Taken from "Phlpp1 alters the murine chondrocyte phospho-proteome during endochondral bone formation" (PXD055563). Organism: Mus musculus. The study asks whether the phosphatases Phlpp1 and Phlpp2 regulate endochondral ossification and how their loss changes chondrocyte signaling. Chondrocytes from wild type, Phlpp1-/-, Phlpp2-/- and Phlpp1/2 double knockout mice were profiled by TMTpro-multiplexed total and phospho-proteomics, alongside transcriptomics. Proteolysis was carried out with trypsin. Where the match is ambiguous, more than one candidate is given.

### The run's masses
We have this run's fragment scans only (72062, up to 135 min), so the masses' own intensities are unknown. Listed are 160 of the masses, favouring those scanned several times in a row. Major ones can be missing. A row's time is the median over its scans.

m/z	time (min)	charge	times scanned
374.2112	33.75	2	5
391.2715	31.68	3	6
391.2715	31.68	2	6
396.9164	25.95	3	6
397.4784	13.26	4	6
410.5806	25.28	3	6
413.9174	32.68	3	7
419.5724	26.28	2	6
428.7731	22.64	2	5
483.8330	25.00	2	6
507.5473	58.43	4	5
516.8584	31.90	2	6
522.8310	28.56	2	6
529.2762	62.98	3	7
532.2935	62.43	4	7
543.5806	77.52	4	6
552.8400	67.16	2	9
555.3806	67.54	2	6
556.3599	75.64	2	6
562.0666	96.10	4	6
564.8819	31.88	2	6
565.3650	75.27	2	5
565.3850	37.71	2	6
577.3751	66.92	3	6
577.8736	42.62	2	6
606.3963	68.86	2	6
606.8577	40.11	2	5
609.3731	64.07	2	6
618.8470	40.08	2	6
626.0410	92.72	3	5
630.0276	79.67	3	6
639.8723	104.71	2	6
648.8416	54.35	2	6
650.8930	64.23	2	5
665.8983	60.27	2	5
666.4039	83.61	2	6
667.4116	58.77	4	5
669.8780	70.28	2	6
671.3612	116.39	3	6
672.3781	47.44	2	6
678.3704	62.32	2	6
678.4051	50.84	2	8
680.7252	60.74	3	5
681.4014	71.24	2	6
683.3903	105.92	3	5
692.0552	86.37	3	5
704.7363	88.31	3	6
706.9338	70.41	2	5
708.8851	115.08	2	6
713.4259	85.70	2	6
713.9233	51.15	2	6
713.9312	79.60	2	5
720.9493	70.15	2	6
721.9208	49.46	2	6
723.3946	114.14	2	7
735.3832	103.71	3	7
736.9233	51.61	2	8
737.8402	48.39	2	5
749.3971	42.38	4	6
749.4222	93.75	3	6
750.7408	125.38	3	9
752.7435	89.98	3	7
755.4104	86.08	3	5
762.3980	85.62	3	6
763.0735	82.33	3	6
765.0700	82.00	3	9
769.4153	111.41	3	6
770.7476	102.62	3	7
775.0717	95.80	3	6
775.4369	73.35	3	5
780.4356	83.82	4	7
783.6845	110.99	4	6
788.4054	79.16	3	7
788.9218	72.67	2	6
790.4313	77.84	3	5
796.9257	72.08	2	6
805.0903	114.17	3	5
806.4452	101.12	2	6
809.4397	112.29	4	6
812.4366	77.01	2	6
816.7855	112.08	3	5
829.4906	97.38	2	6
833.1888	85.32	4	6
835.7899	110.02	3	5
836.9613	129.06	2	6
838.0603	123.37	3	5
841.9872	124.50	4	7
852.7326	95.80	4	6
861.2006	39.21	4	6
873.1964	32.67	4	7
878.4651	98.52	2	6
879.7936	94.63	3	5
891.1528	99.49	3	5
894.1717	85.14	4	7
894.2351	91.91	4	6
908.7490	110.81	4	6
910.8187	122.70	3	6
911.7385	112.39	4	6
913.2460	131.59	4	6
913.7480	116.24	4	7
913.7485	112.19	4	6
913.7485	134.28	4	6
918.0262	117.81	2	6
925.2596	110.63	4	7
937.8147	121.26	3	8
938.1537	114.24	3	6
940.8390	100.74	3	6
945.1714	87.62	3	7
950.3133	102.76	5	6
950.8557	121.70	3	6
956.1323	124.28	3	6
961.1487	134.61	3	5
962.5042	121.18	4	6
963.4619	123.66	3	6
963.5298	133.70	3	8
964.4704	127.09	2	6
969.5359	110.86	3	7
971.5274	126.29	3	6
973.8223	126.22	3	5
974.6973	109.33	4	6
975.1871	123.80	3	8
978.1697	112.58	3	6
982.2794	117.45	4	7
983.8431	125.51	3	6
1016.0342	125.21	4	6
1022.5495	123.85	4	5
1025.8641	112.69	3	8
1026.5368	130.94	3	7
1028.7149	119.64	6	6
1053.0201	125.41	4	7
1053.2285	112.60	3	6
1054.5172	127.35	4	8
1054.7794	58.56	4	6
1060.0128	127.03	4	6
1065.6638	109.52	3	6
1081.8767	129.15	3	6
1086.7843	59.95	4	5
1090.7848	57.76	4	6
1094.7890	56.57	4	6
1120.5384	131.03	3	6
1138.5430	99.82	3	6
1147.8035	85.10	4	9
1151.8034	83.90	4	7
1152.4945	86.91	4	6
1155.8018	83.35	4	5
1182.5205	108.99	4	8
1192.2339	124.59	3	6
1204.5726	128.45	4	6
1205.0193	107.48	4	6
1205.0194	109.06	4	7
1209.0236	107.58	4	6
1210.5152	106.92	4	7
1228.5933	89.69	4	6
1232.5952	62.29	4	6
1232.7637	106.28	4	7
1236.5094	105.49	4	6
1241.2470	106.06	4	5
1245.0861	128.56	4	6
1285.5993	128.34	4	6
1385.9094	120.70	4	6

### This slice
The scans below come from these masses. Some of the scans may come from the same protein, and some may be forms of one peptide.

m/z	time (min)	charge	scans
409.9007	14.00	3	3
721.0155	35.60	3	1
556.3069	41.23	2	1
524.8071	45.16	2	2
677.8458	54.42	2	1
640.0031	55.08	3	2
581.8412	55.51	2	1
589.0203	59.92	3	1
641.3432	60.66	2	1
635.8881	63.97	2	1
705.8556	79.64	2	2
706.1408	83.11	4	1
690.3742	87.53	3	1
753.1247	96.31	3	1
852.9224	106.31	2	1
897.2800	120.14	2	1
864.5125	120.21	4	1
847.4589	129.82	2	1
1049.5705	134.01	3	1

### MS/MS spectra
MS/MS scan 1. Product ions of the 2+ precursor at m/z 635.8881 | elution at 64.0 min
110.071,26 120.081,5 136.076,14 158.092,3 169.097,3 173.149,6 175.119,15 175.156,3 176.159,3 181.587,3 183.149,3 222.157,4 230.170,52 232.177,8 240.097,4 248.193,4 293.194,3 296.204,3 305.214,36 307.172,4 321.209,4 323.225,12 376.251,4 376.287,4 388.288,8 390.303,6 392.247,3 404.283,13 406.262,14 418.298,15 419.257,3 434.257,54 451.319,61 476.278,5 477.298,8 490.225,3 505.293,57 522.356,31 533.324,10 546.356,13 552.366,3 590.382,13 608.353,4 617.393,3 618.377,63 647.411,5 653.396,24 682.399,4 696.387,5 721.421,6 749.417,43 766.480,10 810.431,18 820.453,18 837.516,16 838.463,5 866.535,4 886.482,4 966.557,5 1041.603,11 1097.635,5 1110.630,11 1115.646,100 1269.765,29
Peak labels: none
Proposed peptide: unknown

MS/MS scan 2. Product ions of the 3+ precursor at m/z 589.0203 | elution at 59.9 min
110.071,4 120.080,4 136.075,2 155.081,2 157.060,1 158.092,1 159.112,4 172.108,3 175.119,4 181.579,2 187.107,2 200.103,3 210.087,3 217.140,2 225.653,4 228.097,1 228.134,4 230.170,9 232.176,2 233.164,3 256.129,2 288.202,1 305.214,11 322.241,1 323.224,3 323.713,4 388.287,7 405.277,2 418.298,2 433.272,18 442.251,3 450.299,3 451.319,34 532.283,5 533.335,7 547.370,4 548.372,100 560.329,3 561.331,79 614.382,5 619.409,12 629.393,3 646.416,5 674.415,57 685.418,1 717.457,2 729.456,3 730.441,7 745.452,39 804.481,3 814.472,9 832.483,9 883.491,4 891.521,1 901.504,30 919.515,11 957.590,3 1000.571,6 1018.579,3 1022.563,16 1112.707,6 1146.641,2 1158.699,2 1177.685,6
Peak labels: 451.32: y1+ +K[TMTpro]; 548.37: y2+ +P; 619.41: y3+ +A; 433.27: b1+ +[TMTpro]-Q; 561.33: b2+ +Q; 674.42: b3+ +L; 745.45: b4+ +A; 832.48: b5+ +S; 919.52: b6+ +S; 1018.58: b7+ +V; 1146.64: b8+ +Q; 729.46: y4-H2O+; 730.44: y4-NH3+; 814.47: b5-H2O+; 901.50: b6-H2O+; 1000.57: b7-H2O+; 405.28: a1+; 533.34: a2+; 646.42: a3+; 717.46: a4+; 891.52: a6+; 159.11: int(SV-CO); 172.11: int(QA-CO); 187.11: int(SV); 200.10: int(QA); 228.13: int(VQ); 305.21: tag ion
Proposed peptide: [TMTpro]-QQLASSVQAPK[TMTpro] (prob. 99%)

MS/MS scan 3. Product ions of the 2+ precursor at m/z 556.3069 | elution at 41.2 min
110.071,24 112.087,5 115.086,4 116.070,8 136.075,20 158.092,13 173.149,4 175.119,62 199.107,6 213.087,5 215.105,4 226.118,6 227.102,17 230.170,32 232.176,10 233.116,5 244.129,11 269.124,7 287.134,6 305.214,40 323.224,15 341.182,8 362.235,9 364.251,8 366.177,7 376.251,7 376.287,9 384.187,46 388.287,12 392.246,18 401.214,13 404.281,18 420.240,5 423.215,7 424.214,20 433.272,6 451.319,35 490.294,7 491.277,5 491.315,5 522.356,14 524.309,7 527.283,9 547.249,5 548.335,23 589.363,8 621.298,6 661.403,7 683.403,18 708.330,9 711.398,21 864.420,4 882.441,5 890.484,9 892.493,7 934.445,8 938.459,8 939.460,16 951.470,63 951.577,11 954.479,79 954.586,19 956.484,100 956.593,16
Peak labels: 175.12: y1+ +R; 401.21: y3+ +PE; 621.30: y5+ +GY; 708.33: y6+ +S; 404.28: b1+ +[TMTpro]-V; 491.32: b2+ +S; 548.34: b3+ +G; 711.40: b4+ +Y; 158.09: y1-NH3+; 287.13: y2-NH3+; 384.19: y3-NH3+; 547.25: y4-NH3+; 376.29: a1+; 683.40: a4+; 112.09: imm. R-NH3; 136.08: imm. Y; 305.21: tag ion
Proposed peptide: [TMTpro]-VSGYPER (prob. 99%)

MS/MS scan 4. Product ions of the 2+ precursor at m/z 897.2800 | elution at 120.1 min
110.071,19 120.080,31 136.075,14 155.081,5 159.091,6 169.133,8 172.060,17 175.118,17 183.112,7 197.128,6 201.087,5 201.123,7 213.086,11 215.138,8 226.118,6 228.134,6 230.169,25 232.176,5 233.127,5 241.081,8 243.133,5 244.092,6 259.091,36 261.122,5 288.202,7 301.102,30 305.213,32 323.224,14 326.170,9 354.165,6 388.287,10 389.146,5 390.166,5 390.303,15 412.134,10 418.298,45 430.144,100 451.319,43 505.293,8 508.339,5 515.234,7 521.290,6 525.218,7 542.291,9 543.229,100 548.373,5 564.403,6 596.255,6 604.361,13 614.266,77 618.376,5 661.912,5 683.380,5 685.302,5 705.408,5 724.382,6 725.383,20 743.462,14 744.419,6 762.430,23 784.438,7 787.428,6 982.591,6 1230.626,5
Peak labels: none
Proposed peptide: no peptide assigned

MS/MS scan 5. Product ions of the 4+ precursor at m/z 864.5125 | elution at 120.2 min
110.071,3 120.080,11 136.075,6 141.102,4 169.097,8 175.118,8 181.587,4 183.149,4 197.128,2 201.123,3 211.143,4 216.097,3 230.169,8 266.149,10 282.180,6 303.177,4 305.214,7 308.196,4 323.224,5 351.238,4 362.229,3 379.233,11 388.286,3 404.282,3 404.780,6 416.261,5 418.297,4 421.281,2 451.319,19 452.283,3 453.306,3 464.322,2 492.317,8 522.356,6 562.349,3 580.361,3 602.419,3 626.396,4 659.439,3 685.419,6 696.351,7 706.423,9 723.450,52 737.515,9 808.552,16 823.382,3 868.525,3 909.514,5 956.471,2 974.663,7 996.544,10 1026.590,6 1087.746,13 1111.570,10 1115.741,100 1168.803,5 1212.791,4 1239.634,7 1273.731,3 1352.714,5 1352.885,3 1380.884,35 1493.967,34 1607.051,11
Peak labels: 175.12: y1+ +R; 303.18: y2+ +Q; 416.26: y3+ +I; 626.40: y5+ +PL; 723.45: y6+ +P; 362.23: y6++; 909.51: y8+ +GE; 996.54: y9+ +S; 1111.57: y10+ +D; 1239.63: y11+ +Q; 1352.71: y12+ +L; 737.52: b1+ +[TMTpro]-K[TMTpro]; 808.55: b2+ +A; 404.78: b2++; 453.31: b3++ +P; 1115.74: b5+ +PL; 1212.79: b6+ +P; 1380.88: b8+ +PA; 1493.97: b9+ +L; 1607.05: b10+ +L; 706.42: y6-NH3+; 1087.75: a5+; 1352.89: a8+; 141.10: int(AP-CO); 169.10: int(AP); 183.15: int(PL-CO); 201.12: int(LS); 211.14: int(PL); 216.10: int(SQ); 266.15: int(APP); 282.18: int(PAL); 308.20: int(PPL); 379.23: int(APPL); 421.28: int(PPLI); 452.28: int(PLIQ); 492.32: int(PPALL); 305.21: tag ion
Proposed peptide: [TMTpro]-K[TMTpro]APPLPPALLPALSQLQDSGEPPLIQR (prob. 99%)

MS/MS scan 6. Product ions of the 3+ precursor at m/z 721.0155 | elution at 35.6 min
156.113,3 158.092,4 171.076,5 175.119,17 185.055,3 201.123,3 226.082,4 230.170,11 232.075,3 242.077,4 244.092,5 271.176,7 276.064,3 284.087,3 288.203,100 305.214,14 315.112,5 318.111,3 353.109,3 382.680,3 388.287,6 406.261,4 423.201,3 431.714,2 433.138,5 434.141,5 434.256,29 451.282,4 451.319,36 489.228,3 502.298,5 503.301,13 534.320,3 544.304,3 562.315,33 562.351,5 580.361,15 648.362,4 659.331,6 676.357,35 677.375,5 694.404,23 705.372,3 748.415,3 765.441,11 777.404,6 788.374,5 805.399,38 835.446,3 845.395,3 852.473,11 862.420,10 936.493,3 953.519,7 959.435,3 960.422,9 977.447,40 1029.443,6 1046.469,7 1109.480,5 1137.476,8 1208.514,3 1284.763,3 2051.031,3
Peak labels: 451.32: y1+ +K[TMTpro]; 580.36: y2+ +E; 694.40: y3+ +N; 765.44: y4+ +A; 852.47: y5+ +S; 953.52: y6+ +T; 434.26: b1+ +[TMTpro]-E; 562.32: b2+ +Q; 676.36: b3+ +N; 805.40: b4+ +E; 862.42: b5+ +G; 977.45: b6+ +D; 1137.48: b7+ +C[Carbamidomethyl]; 1208.51: b8+ +A; 562.35: y2-H2O+; 677.38: y3-NH3+; 748.42: y4-NH3+; 835.45: y5-NH3+; 936.49: y6-NH3+; 544.30: b2-H2O+; 659.33: b3-NH3+; 788.37: b4-NH3+; 845.40: b5-NH3+; 959.44: b6-H2O+; 960.42: b6-NH3+; 406.26: a1+; 534.32: a2+; 648.36: a3+; 777.40: a4+; 1109.48: a7+; 226.08: int(NE-H2O); 232.08: int(C[Carbamidomethyl]A); 244.09: int(NE); 276.06: int(DC[Carbamidomethyl]); 305.21: tag ion
Proposed peptide: [TMTpro]-EQNEGDC[Carbamidomethyl]ATSANEK[TMTpro] (prob. 99%)

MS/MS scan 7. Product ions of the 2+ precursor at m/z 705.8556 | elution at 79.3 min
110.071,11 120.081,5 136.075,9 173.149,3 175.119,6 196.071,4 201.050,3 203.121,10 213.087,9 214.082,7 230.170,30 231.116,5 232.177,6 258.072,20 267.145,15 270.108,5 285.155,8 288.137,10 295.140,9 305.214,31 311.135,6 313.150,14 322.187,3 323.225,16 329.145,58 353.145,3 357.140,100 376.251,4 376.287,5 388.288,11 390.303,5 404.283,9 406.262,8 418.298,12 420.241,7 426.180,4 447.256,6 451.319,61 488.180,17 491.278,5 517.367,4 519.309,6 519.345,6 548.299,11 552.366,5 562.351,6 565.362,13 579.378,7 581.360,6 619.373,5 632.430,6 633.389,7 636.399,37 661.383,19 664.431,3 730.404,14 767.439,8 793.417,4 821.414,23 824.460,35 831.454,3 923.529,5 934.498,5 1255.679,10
Peak labels: none
Proposed peptide: unknown

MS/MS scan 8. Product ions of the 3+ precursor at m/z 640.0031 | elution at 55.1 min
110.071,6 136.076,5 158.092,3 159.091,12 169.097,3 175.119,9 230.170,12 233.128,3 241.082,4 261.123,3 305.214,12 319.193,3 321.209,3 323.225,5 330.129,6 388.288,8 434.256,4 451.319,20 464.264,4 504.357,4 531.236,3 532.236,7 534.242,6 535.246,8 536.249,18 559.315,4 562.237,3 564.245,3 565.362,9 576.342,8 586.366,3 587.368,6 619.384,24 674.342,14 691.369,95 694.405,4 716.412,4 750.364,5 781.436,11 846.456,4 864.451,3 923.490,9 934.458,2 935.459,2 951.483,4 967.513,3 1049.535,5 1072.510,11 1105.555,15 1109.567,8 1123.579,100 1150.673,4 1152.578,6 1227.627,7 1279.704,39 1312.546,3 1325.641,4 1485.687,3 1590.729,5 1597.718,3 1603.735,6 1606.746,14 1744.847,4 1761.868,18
Peak labels: 451.32: y1+ +K[TMTpro]; 565.36: y2+ +N; 694.41: y3+ +E; 781.44: y4+ +S; 967.51: y5+ +W; 1227.63: y7+ +PY; 576.34: b2+ +[TMTpro]-RD; 691.37: b3+ +D; 951.48: b5+ +PY; 1325.64: y8-NH3+; 559.32: b2-NH3+; 674.34: b3-NH3+; 934.46: b5-NH3+; 923.49: a5+; 136.08: imm. Y; 159.09: imm. W; 305.21: tag ion; 935.46: b5-NH3+ isotope
Proposed peptide: [TMTpro]-RDDPYWSENK[TMTpro] (prob. 99%)

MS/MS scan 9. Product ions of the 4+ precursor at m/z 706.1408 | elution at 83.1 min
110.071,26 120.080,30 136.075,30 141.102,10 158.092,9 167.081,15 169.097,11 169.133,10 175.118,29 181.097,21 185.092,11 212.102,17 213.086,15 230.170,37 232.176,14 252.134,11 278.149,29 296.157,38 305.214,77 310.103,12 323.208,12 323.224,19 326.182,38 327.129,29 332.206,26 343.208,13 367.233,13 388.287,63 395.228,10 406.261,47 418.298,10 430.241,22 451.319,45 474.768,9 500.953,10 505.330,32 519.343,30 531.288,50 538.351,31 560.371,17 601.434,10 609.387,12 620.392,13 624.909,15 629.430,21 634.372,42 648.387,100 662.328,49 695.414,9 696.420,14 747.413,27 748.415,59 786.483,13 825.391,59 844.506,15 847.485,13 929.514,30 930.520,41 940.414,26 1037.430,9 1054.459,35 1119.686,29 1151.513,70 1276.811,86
Peak labels: 175.12: y1+ +R; 343.21: y3+ +PA; 430.24: y4+ +S; 531.29: y5+ +T; 662.33: y6+ +M; 825.39: y7+ +Y; 940.41: y8+ +D; 1054.46: y9+ +N; 1151.51: y10+ +P; 406.26: b1+ +[TMTpro]-T; 519.34: b2+ +L; 648.39: b3+ +E; 844.51: b5+ +PV; 1276.81: b6+ +K[TMTpro]; 786.48: b9++ +PPT; 158.09: y1-NH3+; 326.18: y3-NH3+; 1037.43: y9-NH3+; 620.39: a3+; 141.10: int(PA-CO); 167.08: int(SP-H2O); 169.10: int(PA); 185.09: int(SP); 212.10: int(PN); 278.15: int(PPT-H2O); 296.16: int(PPT); 327.13: int(PND); 395.23: int(PPTV); 629.43: int(PVK[TMTpro]); 136.08: imm. Y; 305.21: tag ion
Proposed peptide: [TMTpro]-TLEPVK[TMTpro]PPTVPNDYMTSPAR (prob. 99%)

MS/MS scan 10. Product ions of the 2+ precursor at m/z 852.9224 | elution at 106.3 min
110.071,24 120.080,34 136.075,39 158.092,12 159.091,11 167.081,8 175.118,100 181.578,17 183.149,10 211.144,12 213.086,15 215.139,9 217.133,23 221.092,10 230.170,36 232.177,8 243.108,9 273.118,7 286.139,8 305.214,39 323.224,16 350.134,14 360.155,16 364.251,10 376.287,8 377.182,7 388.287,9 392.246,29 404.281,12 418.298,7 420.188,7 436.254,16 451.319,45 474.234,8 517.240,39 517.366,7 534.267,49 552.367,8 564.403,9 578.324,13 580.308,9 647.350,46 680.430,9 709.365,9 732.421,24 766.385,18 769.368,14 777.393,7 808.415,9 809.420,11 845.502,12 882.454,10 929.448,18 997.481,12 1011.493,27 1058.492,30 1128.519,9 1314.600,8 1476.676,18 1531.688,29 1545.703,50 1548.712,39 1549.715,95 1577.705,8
Peak labels: 175.12: y1+ +R; 534.27: y4+ +PFD; 647.35: y5+ +L; 392.25: b1+ +[TMTpro]-S; 578.32: b2+ +W; 709.37: b3+ +M; 766.39: b4+ +G; 929.45: b5+ +Y; 1058.49: b6+ +E; 158.09: y1-NH3+; 273.12: y2-NH3+; 420.19: y3-NH3+; 517.24: y4-NH3+; 364.25: a1+; 350.13: int(GYE); 360.16: int(PFD); 120.08: imm. F; 136.08: imm. Y; 159.09: imm. W; 305.21: tag ion
Proposed peptide: [TMTpro]-SWMGYELPFDR (prob. 99%)

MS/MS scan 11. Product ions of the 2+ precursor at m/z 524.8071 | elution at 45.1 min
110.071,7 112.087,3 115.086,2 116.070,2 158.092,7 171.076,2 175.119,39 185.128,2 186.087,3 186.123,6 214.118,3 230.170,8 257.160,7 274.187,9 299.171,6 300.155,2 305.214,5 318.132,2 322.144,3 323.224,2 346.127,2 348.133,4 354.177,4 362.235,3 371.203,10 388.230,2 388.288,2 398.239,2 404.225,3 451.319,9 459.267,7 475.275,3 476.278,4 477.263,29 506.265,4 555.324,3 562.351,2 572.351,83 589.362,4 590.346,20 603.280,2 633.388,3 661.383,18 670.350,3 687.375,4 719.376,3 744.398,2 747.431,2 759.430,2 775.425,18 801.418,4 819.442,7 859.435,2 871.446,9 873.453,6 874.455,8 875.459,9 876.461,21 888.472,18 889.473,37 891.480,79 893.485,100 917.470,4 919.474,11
Peak labels: 175.12: y1+ +R; 274.19: y2+ +V; 388.23: y3+ +N; 459.27: y4+ +A; 572.35: y5+ +L; 687.38: y6+ +D; 362.24: b1+ +[TMTpro]-G; 477.26: b2+ +D; 590.35: b3+ +L; 661.38: b4+ +A; 775.43: b5+ +N; 158.09: y1-NH3+; 257.16: y2-NH3+; 371.20: y3-NH3+; 555.32: y5-NH3+; 670.35: y6-NH3+; 562.35: a3+; 633.39: a4+; 747.43: a5+; 299.17: int(LAN); 300.16: int(DLA); 398.24: int(LANV); 112.09: imm. R-NH3; 305.21: tag ion
Proposed peptide: [TMTpro]-GDLANVR (prob. 99%)

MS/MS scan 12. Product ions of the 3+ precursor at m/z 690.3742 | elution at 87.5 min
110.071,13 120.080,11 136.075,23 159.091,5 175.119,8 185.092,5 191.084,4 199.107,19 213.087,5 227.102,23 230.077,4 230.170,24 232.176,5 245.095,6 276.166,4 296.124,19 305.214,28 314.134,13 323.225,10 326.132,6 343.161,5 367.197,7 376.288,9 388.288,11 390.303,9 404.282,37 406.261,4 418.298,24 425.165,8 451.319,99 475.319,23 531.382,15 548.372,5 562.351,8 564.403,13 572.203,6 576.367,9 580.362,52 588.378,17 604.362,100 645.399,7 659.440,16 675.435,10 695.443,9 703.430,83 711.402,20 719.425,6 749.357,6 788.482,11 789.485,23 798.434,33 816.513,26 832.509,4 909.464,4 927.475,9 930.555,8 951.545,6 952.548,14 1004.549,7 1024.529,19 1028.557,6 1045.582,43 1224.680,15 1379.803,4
Peak labels: 451.32: y1+ +K[TMTpro]; 580.36: y2+ +E; 711.40: y3+ +M; 798.43: y4+ +S; 927.48: y5+ +E; 1024.53: y6+ +P; 404.28: b1+ +[TMTpro]-V; 475.32: b2+ +A; 604.36: b3+ +E; 703.43: b4+ +V; 816.51: b5+ +L; 930.56: b6+ +N; 1045.58: b7+ +D; 562.35: y2-H2O+; 909.46: y5-H2O+; 1028.56: b7-NH3+; 376.29: a1+; 576.37: a3+; 675.44: a4+; 185.09: int(DP-CO); 199.11: int(PE-CO); 213.09: int(DP); 227.10: int(PE); 230.08: int(ND); 296.12: int(PES-H2O); 314.13: int(PES); 343.16: int(LND); 305.21: tag ion
Proposed peptide: [TMTpro]-VAEVLNDPESMEK[TMTpro] (prob. 99%)
Probably mixed in: [TMTpro]-ILQEYITQEGHK[TMTpro] [z=3] - 531.38: b2+; 588.38: y2+; 645.40: y3+; 659.44: b3+; 788.48: b4+; 951.55: b5+

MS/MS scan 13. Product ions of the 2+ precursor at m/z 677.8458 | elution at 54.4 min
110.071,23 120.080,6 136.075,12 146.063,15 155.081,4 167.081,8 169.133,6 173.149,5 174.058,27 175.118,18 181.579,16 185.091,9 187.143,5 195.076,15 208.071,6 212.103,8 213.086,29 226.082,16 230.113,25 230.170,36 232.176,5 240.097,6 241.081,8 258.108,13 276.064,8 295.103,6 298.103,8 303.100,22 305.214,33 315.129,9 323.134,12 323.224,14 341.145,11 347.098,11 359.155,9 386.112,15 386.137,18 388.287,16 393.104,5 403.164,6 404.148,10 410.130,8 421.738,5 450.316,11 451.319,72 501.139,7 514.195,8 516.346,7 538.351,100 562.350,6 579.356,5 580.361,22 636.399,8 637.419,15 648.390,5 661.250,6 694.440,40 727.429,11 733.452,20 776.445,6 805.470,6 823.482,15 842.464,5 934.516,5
Peak labels: 451.32: y1+ +K[TMTpro]; 538.35: y2+ +S; 637.42: y3+ +V; 694.44: y4+ +G; 823.48: y5+ +E; 174.06: b1+ +[Acetyl]-M; 303.10: b2+ +E; 404.15: b3+ +T; 661.25: b5+ +QE; 805.47: y5-H2O+; 934.52: y6-NH3+; 386.14: b3-H2O+; 514.20: b4-H2O+; 146.06: a1+; 315.13: int(QEG); 341.15: int(ETQ-H2O); 359.16: int(ETQ); 305.21: tag ion
Proposed peptide: [Acetyl]-METQEGVSK[TMTpro] (prob. 99%)

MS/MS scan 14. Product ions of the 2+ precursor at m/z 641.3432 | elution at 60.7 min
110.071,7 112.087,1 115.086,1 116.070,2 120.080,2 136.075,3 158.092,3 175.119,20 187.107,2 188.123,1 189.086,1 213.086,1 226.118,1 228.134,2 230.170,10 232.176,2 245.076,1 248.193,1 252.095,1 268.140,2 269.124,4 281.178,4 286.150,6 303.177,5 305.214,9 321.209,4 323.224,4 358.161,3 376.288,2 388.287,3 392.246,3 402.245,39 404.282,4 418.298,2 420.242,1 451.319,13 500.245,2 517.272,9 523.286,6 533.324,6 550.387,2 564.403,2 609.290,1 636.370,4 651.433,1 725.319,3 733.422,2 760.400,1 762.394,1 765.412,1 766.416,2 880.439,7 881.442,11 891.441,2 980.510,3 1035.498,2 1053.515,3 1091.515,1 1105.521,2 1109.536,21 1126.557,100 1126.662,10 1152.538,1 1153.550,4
Peak labels: 175.12: y1+ +R; 303.18: y2+ +Q; 402.25: y3+ +V; 517.27: y4+ +D; 392.25: b1+ +[TMTpro]-S; 523.29: b2+ +M; 636.37: b3+ +L; 765.41: b4+ +E; 880.44: b5+ +D; 158.09: y1-NH3+; 286.15: y2-NH3+; 500.25: y4-NH3+; 358.16: int(LED); 112.09: imm. R-NH3; 305.21: tag ion
Proposed peptide: [TMTpro]-SMLEDVQR (prob. 99%)

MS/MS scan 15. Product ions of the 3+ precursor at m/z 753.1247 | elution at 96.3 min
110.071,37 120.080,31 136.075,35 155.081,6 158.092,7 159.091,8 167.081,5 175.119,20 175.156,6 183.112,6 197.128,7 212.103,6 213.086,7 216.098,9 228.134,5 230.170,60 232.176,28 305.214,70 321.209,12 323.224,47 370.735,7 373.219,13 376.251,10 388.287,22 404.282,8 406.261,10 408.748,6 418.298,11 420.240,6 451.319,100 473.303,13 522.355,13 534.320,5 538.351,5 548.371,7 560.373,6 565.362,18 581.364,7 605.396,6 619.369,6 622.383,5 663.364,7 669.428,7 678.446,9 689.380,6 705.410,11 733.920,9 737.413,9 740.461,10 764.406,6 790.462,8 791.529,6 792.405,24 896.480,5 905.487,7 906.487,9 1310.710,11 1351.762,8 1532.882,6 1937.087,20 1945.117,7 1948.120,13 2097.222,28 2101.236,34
Peak labels: 451.32: y1+ +K[TMTpro]; 565.36: y2+ +N; 678.45: y3+ +L; 791.53: y4+ +L; 406.26: b1+ +[TMTpro]-T; 534.32: b2+ +Q; 663.36: b3+ +E; 792.41: b4+ +E; 905.49: b5+ +L; 733.92: b7++ +K[TMTpro]E; 790.46: b8++ +L; 764.41: a4+; 305.21: tag ion
Proposed peptide: [TMTpro]-TQEELK[TMTpro]ELLNK[TMTpro] (prob. 99%)

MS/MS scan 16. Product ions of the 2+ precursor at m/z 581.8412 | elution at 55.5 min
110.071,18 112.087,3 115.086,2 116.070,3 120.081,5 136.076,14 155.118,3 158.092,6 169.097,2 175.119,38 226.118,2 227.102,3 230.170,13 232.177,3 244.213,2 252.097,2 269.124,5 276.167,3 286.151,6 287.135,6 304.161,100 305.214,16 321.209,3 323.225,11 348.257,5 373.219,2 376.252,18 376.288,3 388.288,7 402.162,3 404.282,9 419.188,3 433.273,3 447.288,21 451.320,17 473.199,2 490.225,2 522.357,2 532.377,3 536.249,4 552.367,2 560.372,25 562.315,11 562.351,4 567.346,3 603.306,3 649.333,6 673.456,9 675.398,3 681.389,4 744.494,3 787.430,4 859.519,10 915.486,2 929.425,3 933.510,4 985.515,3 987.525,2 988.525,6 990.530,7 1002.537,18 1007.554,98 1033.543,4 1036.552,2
Peak labels: 175.12: y1+ +R; 304.16: y2+ +E; 419.19: y3+ +D; 490.23: y4+ +A; 603.31: y5+ +I; 787.43: y7+ +AI; 376.25: b1+ +[TMTpro]-A; 447.29: b2+ +A; 560.37: b3+ +I; 673.46: b4+ +I; 744.49: b5+ +A; 859.52: b6+ +D; 158.09: y1-NH3+; 286.15: y2-H2O+; 287.14: y2-NH3+; 402.16: y3-NH3+; 473.20: y4-NH3+; 348.26: a1+; 532.38: a3+; 112.09: imm. R-NH3; 305.21: tag ion
Proposed peptide: [TMTpro]-AAIIADER (prob. 99%)

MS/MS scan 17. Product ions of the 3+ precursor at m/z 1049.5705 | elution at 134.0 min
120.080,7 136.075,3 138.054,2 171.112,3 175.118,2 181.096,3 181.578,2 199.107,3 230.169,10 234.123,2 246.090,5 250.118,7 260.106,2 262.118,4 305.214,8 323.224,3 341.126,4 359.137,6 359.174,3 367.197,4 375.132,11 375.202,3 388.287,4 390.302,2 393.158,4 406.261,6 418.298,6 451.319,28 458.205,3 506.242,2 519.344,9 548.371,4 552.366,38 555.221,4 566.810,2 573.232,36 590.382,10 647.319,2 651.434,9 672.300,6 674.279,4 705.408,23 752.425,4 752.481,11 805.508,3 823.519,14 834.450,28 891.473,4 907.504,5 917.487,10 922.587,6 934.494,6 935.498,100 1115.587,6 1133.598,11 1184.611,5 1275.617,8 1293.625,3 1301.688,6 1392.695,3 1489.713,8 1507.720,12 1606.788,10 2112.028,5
Peak labels: 451.32: y1+ +K[TMTpro]; 552.37: y2+ +T; 651.43: y3+ +V; 752.48: y4+ +T; 823.52: y5+ +A; 922.59: y6+ +V; 406.26: b1+ +[TMTpro]-T; 519.34: b2+ +I; 590.38: b3+ +A; 705.41: b4+ +D; 834.45: b5+ +E; 935.50: b6+ +T; 1133.60: b8+ +PT; 1293.63: b9+ +C[Carbamidomethyl]; 1392.70: b10+ +V; 1507.72: b11+ +D; 1606.79: b12+ +V; 2112.03: b16+; 805.51: y5-H2O+; 917.49: b6-H2O+; 1115.59: b8-H2O+; 1275.62: b9-H2O+; 1489.71: b11-H2O+; 907.50: a6+; 171.11: int(VA); 181.10: int(TP-H2O); 199.11: int(TP); 234.12: int(NF-CO); 246.09: int(MN); 260.11: int(C[Carbamidomethyl]V); 262.12: int(NF); 341.13: int(PTC[Carbamidomethyl]-H2O); 359.14: int(PTC[Carbamidomethyl]); 359.17: int(LMN); 375.13: int(C[Carbamidomethyl]VD); 375.20: int(NFL); 393.16: int(MNF); 458.21: int(PTC[Carbamidomethyl]V); 506.24: int(LMNF); 573.23: int(PTC[Carbamidomethyl]VD); 672.30: int(PTC[Carbamidomethyl]VDV); 120.08: imm. F; 305.21: tag ion
Proposed peptide: [TMTpro]-TIADETPTC[Carbamidomethyl]VDVLMNFLVATVTK[TMTpro] (prob. 99%)

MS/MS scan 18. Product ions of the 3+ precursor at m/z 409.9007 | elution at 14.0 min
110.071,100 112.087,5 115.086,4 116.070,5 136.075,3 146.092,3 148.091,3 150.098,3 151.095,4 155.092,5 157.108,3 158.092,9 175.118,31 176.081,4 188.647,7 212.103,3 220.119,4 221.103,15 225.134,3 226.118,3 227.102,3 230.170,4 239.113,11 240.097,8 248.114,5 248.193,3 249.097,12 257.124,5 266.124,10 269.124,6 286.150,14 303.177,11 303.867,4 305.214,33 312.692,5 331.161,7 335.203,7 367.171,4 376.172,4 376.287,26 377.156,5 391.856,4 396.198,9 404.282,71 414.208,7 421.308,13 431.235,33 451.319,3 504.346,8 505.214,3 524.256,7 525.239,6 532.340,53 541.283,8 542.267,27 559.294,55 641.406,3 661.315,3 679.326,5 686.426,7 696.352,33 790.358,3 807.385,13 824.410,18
Peak labels: 175.12: y1+ +R; 303.18: y2+ +Q; 431.24: y3+ +Q; 559.29: y4+ +Q; 696.35: y5+ +H; 824.41: y6+ +Q; 404.28: b1+ +[TMTpro]-V; 532.34: b2+ +Q; 335.20: b3++ +H; 157.11: y1-H2O+; 158.09: y1-NH3+; 286.15: y2-NH3+; 414.21: y3-NH3+; 541.28: y4-H2O+; 542.27: y4-NH3+; 679.33: y5-NH3+; 807.39: y6-NH3+; 376.29: a1+; 504.35: a2+; 641.41: a3+; 257.12: int(QQ); 266.12: int(QH); 110.07: imm. H; 112.09: imm. R-NH3; 305.21: tag ion
Proposed peptide: [TMTpro]-VQHQQQR (prob. 99%)

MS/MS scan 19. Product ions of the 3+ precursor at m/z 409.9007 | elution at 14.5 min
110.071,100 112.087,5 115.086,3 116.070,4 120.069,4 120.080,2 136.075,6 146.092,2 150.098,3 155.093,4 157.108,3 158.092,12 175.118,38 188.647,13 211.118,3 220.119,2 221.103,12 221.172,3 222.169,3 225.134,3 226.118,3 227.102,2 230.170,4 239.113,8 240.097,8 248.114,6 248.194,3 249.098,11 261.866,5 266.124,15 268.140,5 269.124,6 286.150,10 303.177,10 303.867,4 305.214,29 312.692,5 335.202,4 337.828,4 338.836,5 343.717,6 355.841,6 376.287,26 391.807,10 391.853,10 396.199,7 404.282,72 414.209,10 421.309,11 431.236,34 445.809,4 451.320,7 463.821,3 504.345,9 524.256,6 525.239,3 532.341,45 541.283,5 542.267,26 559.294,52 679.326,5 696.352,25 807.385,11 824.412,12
The same precursor as scan 18. Shared peaks include that scan's b2+, b3++, y1+, y2+, y3+, y4+, y5+ and y6+.
Peak labels: 175.12: y1+ +R; 303.18: y2+ +Q; 431.24: y3+ +Q; 559.29: y4+ +Q; 696.35: y5+ +H; 824.41: y6+ +Q; 404.28: b1+ +[TMTpro]-V; 532.34: b2+ +Q; 335.20: b3++ +H; 157.11: y1-H2O+; 158.09: y1-NH3+; 286.15: y2-NH3+; 414.21: y3-NH3+; 541.28: y4-H2O+; 542.27: y4-NH3+; 679.33: y5-NH3+; 807.39: y6-NH3+; 376.29: a1+; 504.35: a2+; 266.12: int(QH); 110.07: imm. H; 112.09: imm. R-NH3; 305.21: tag ion
Proposed peptide: [TMTpro]-VQHQQQR (prob. 99%)

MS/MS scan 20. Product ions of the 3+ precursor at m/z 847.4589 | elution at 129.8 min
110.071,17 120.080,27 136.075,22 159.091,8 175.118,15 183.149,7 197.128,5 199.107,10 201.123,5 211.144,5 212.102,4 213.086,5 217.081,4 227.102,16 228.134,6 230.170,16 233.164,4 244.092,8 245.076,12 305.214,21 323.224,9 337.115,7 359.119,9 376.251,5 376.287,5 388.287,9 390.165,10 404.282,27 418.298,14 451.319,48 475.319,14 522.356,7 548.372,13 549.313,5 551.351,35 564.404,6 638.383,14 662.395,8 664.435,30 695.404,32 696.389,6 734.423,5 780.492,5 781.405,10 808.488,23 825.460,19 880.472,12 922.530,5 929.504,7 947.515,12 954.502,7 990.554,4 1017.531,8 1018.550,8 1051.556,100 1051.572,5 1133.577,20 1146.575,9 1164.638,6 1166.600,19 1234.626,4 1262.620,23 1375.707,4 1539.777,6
Peak labels: none
Proposed peptide: no reliable match

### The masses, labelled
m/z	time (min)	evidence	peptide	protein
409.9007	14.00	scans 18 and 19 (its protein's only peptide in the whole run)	[TMTpro]-VQHQQQR	Ino80d (rests on one peptide)
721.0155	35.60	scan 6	[TMTpro]-EQNEGDC[Carbamidomethyl]ATSANEK[TMTpro]	Mrpl10
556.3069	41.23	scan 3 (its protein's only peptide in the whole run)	[TMTpro]-VSGYPER	Ecd (rests on one peptide)
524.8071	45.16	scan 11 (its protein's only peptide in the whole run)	[TMTpro]-GDLANVR	Dctn5 (rests on one peptide)
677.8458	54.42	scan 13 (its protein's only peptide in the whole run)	[Acetyl]-METQEGVSK[TMTpro]	Mthfsd (rests on one peptide)
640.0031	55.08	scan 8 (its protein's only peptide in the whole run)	[TMTpro]-RDDPYWSENK[TMTpro]	Sltm (rests on one peptide)
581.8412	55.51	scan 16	[TMTpro]-AAIIADER	Extl1
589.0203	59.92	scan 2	[TMTpro]-QQLASSVQAPK[TMTpro]	Rbm28
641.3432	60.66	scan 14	[TMTpro]-SMLEDVQR	Rbm28
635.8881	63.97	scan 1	unknown	-
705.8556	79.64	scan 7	unknown	-
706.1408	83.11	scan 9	[TMTpro]-TLEPVK[TMTpro]PPTVPNDYMTSPAR	Abi1
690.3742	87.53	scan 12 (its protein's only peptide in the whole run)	[TMTpro]-VAEVLNDPESMEK[TMTpro]	Klc1 (rests on one peptide)
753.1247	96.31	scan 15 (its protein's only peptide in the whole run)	[TMTpro]-TQEELK[TMTpro]ELLNK[TMTpro]	Kdm1a (rests on one peptide)
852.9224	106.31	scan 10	[TMTpro]-SWMGYELPFDR	Hccs
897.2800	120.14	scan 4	unknown	-
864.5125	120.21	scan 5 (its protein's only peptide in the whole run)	[TMTpro]-K[TMTpro]APPLPPALLPALSQLQDSGEPPLIQR	Arhgef40 (rests on one peptide)
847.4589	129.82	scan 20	unknown	-
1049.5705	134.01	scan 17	[TMTpro]-TIADETPTC[Carbamidomethyl]VDVLMNFLVATVTK[TMTpro]	Extl1

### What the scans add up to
- Scans 2 and 14: 2 peptides of RNA-binding protein 28 (Rbm28, Q8CGC6). These scans cover residues 53-60 and 699-709 of its 750 residues.
- Scans 16 and 17: 2 peptides of Exostosin-like 1 (Extl1, Q9JKV7). These scans cover residues 309-316 and 569-591 of its 669 residues.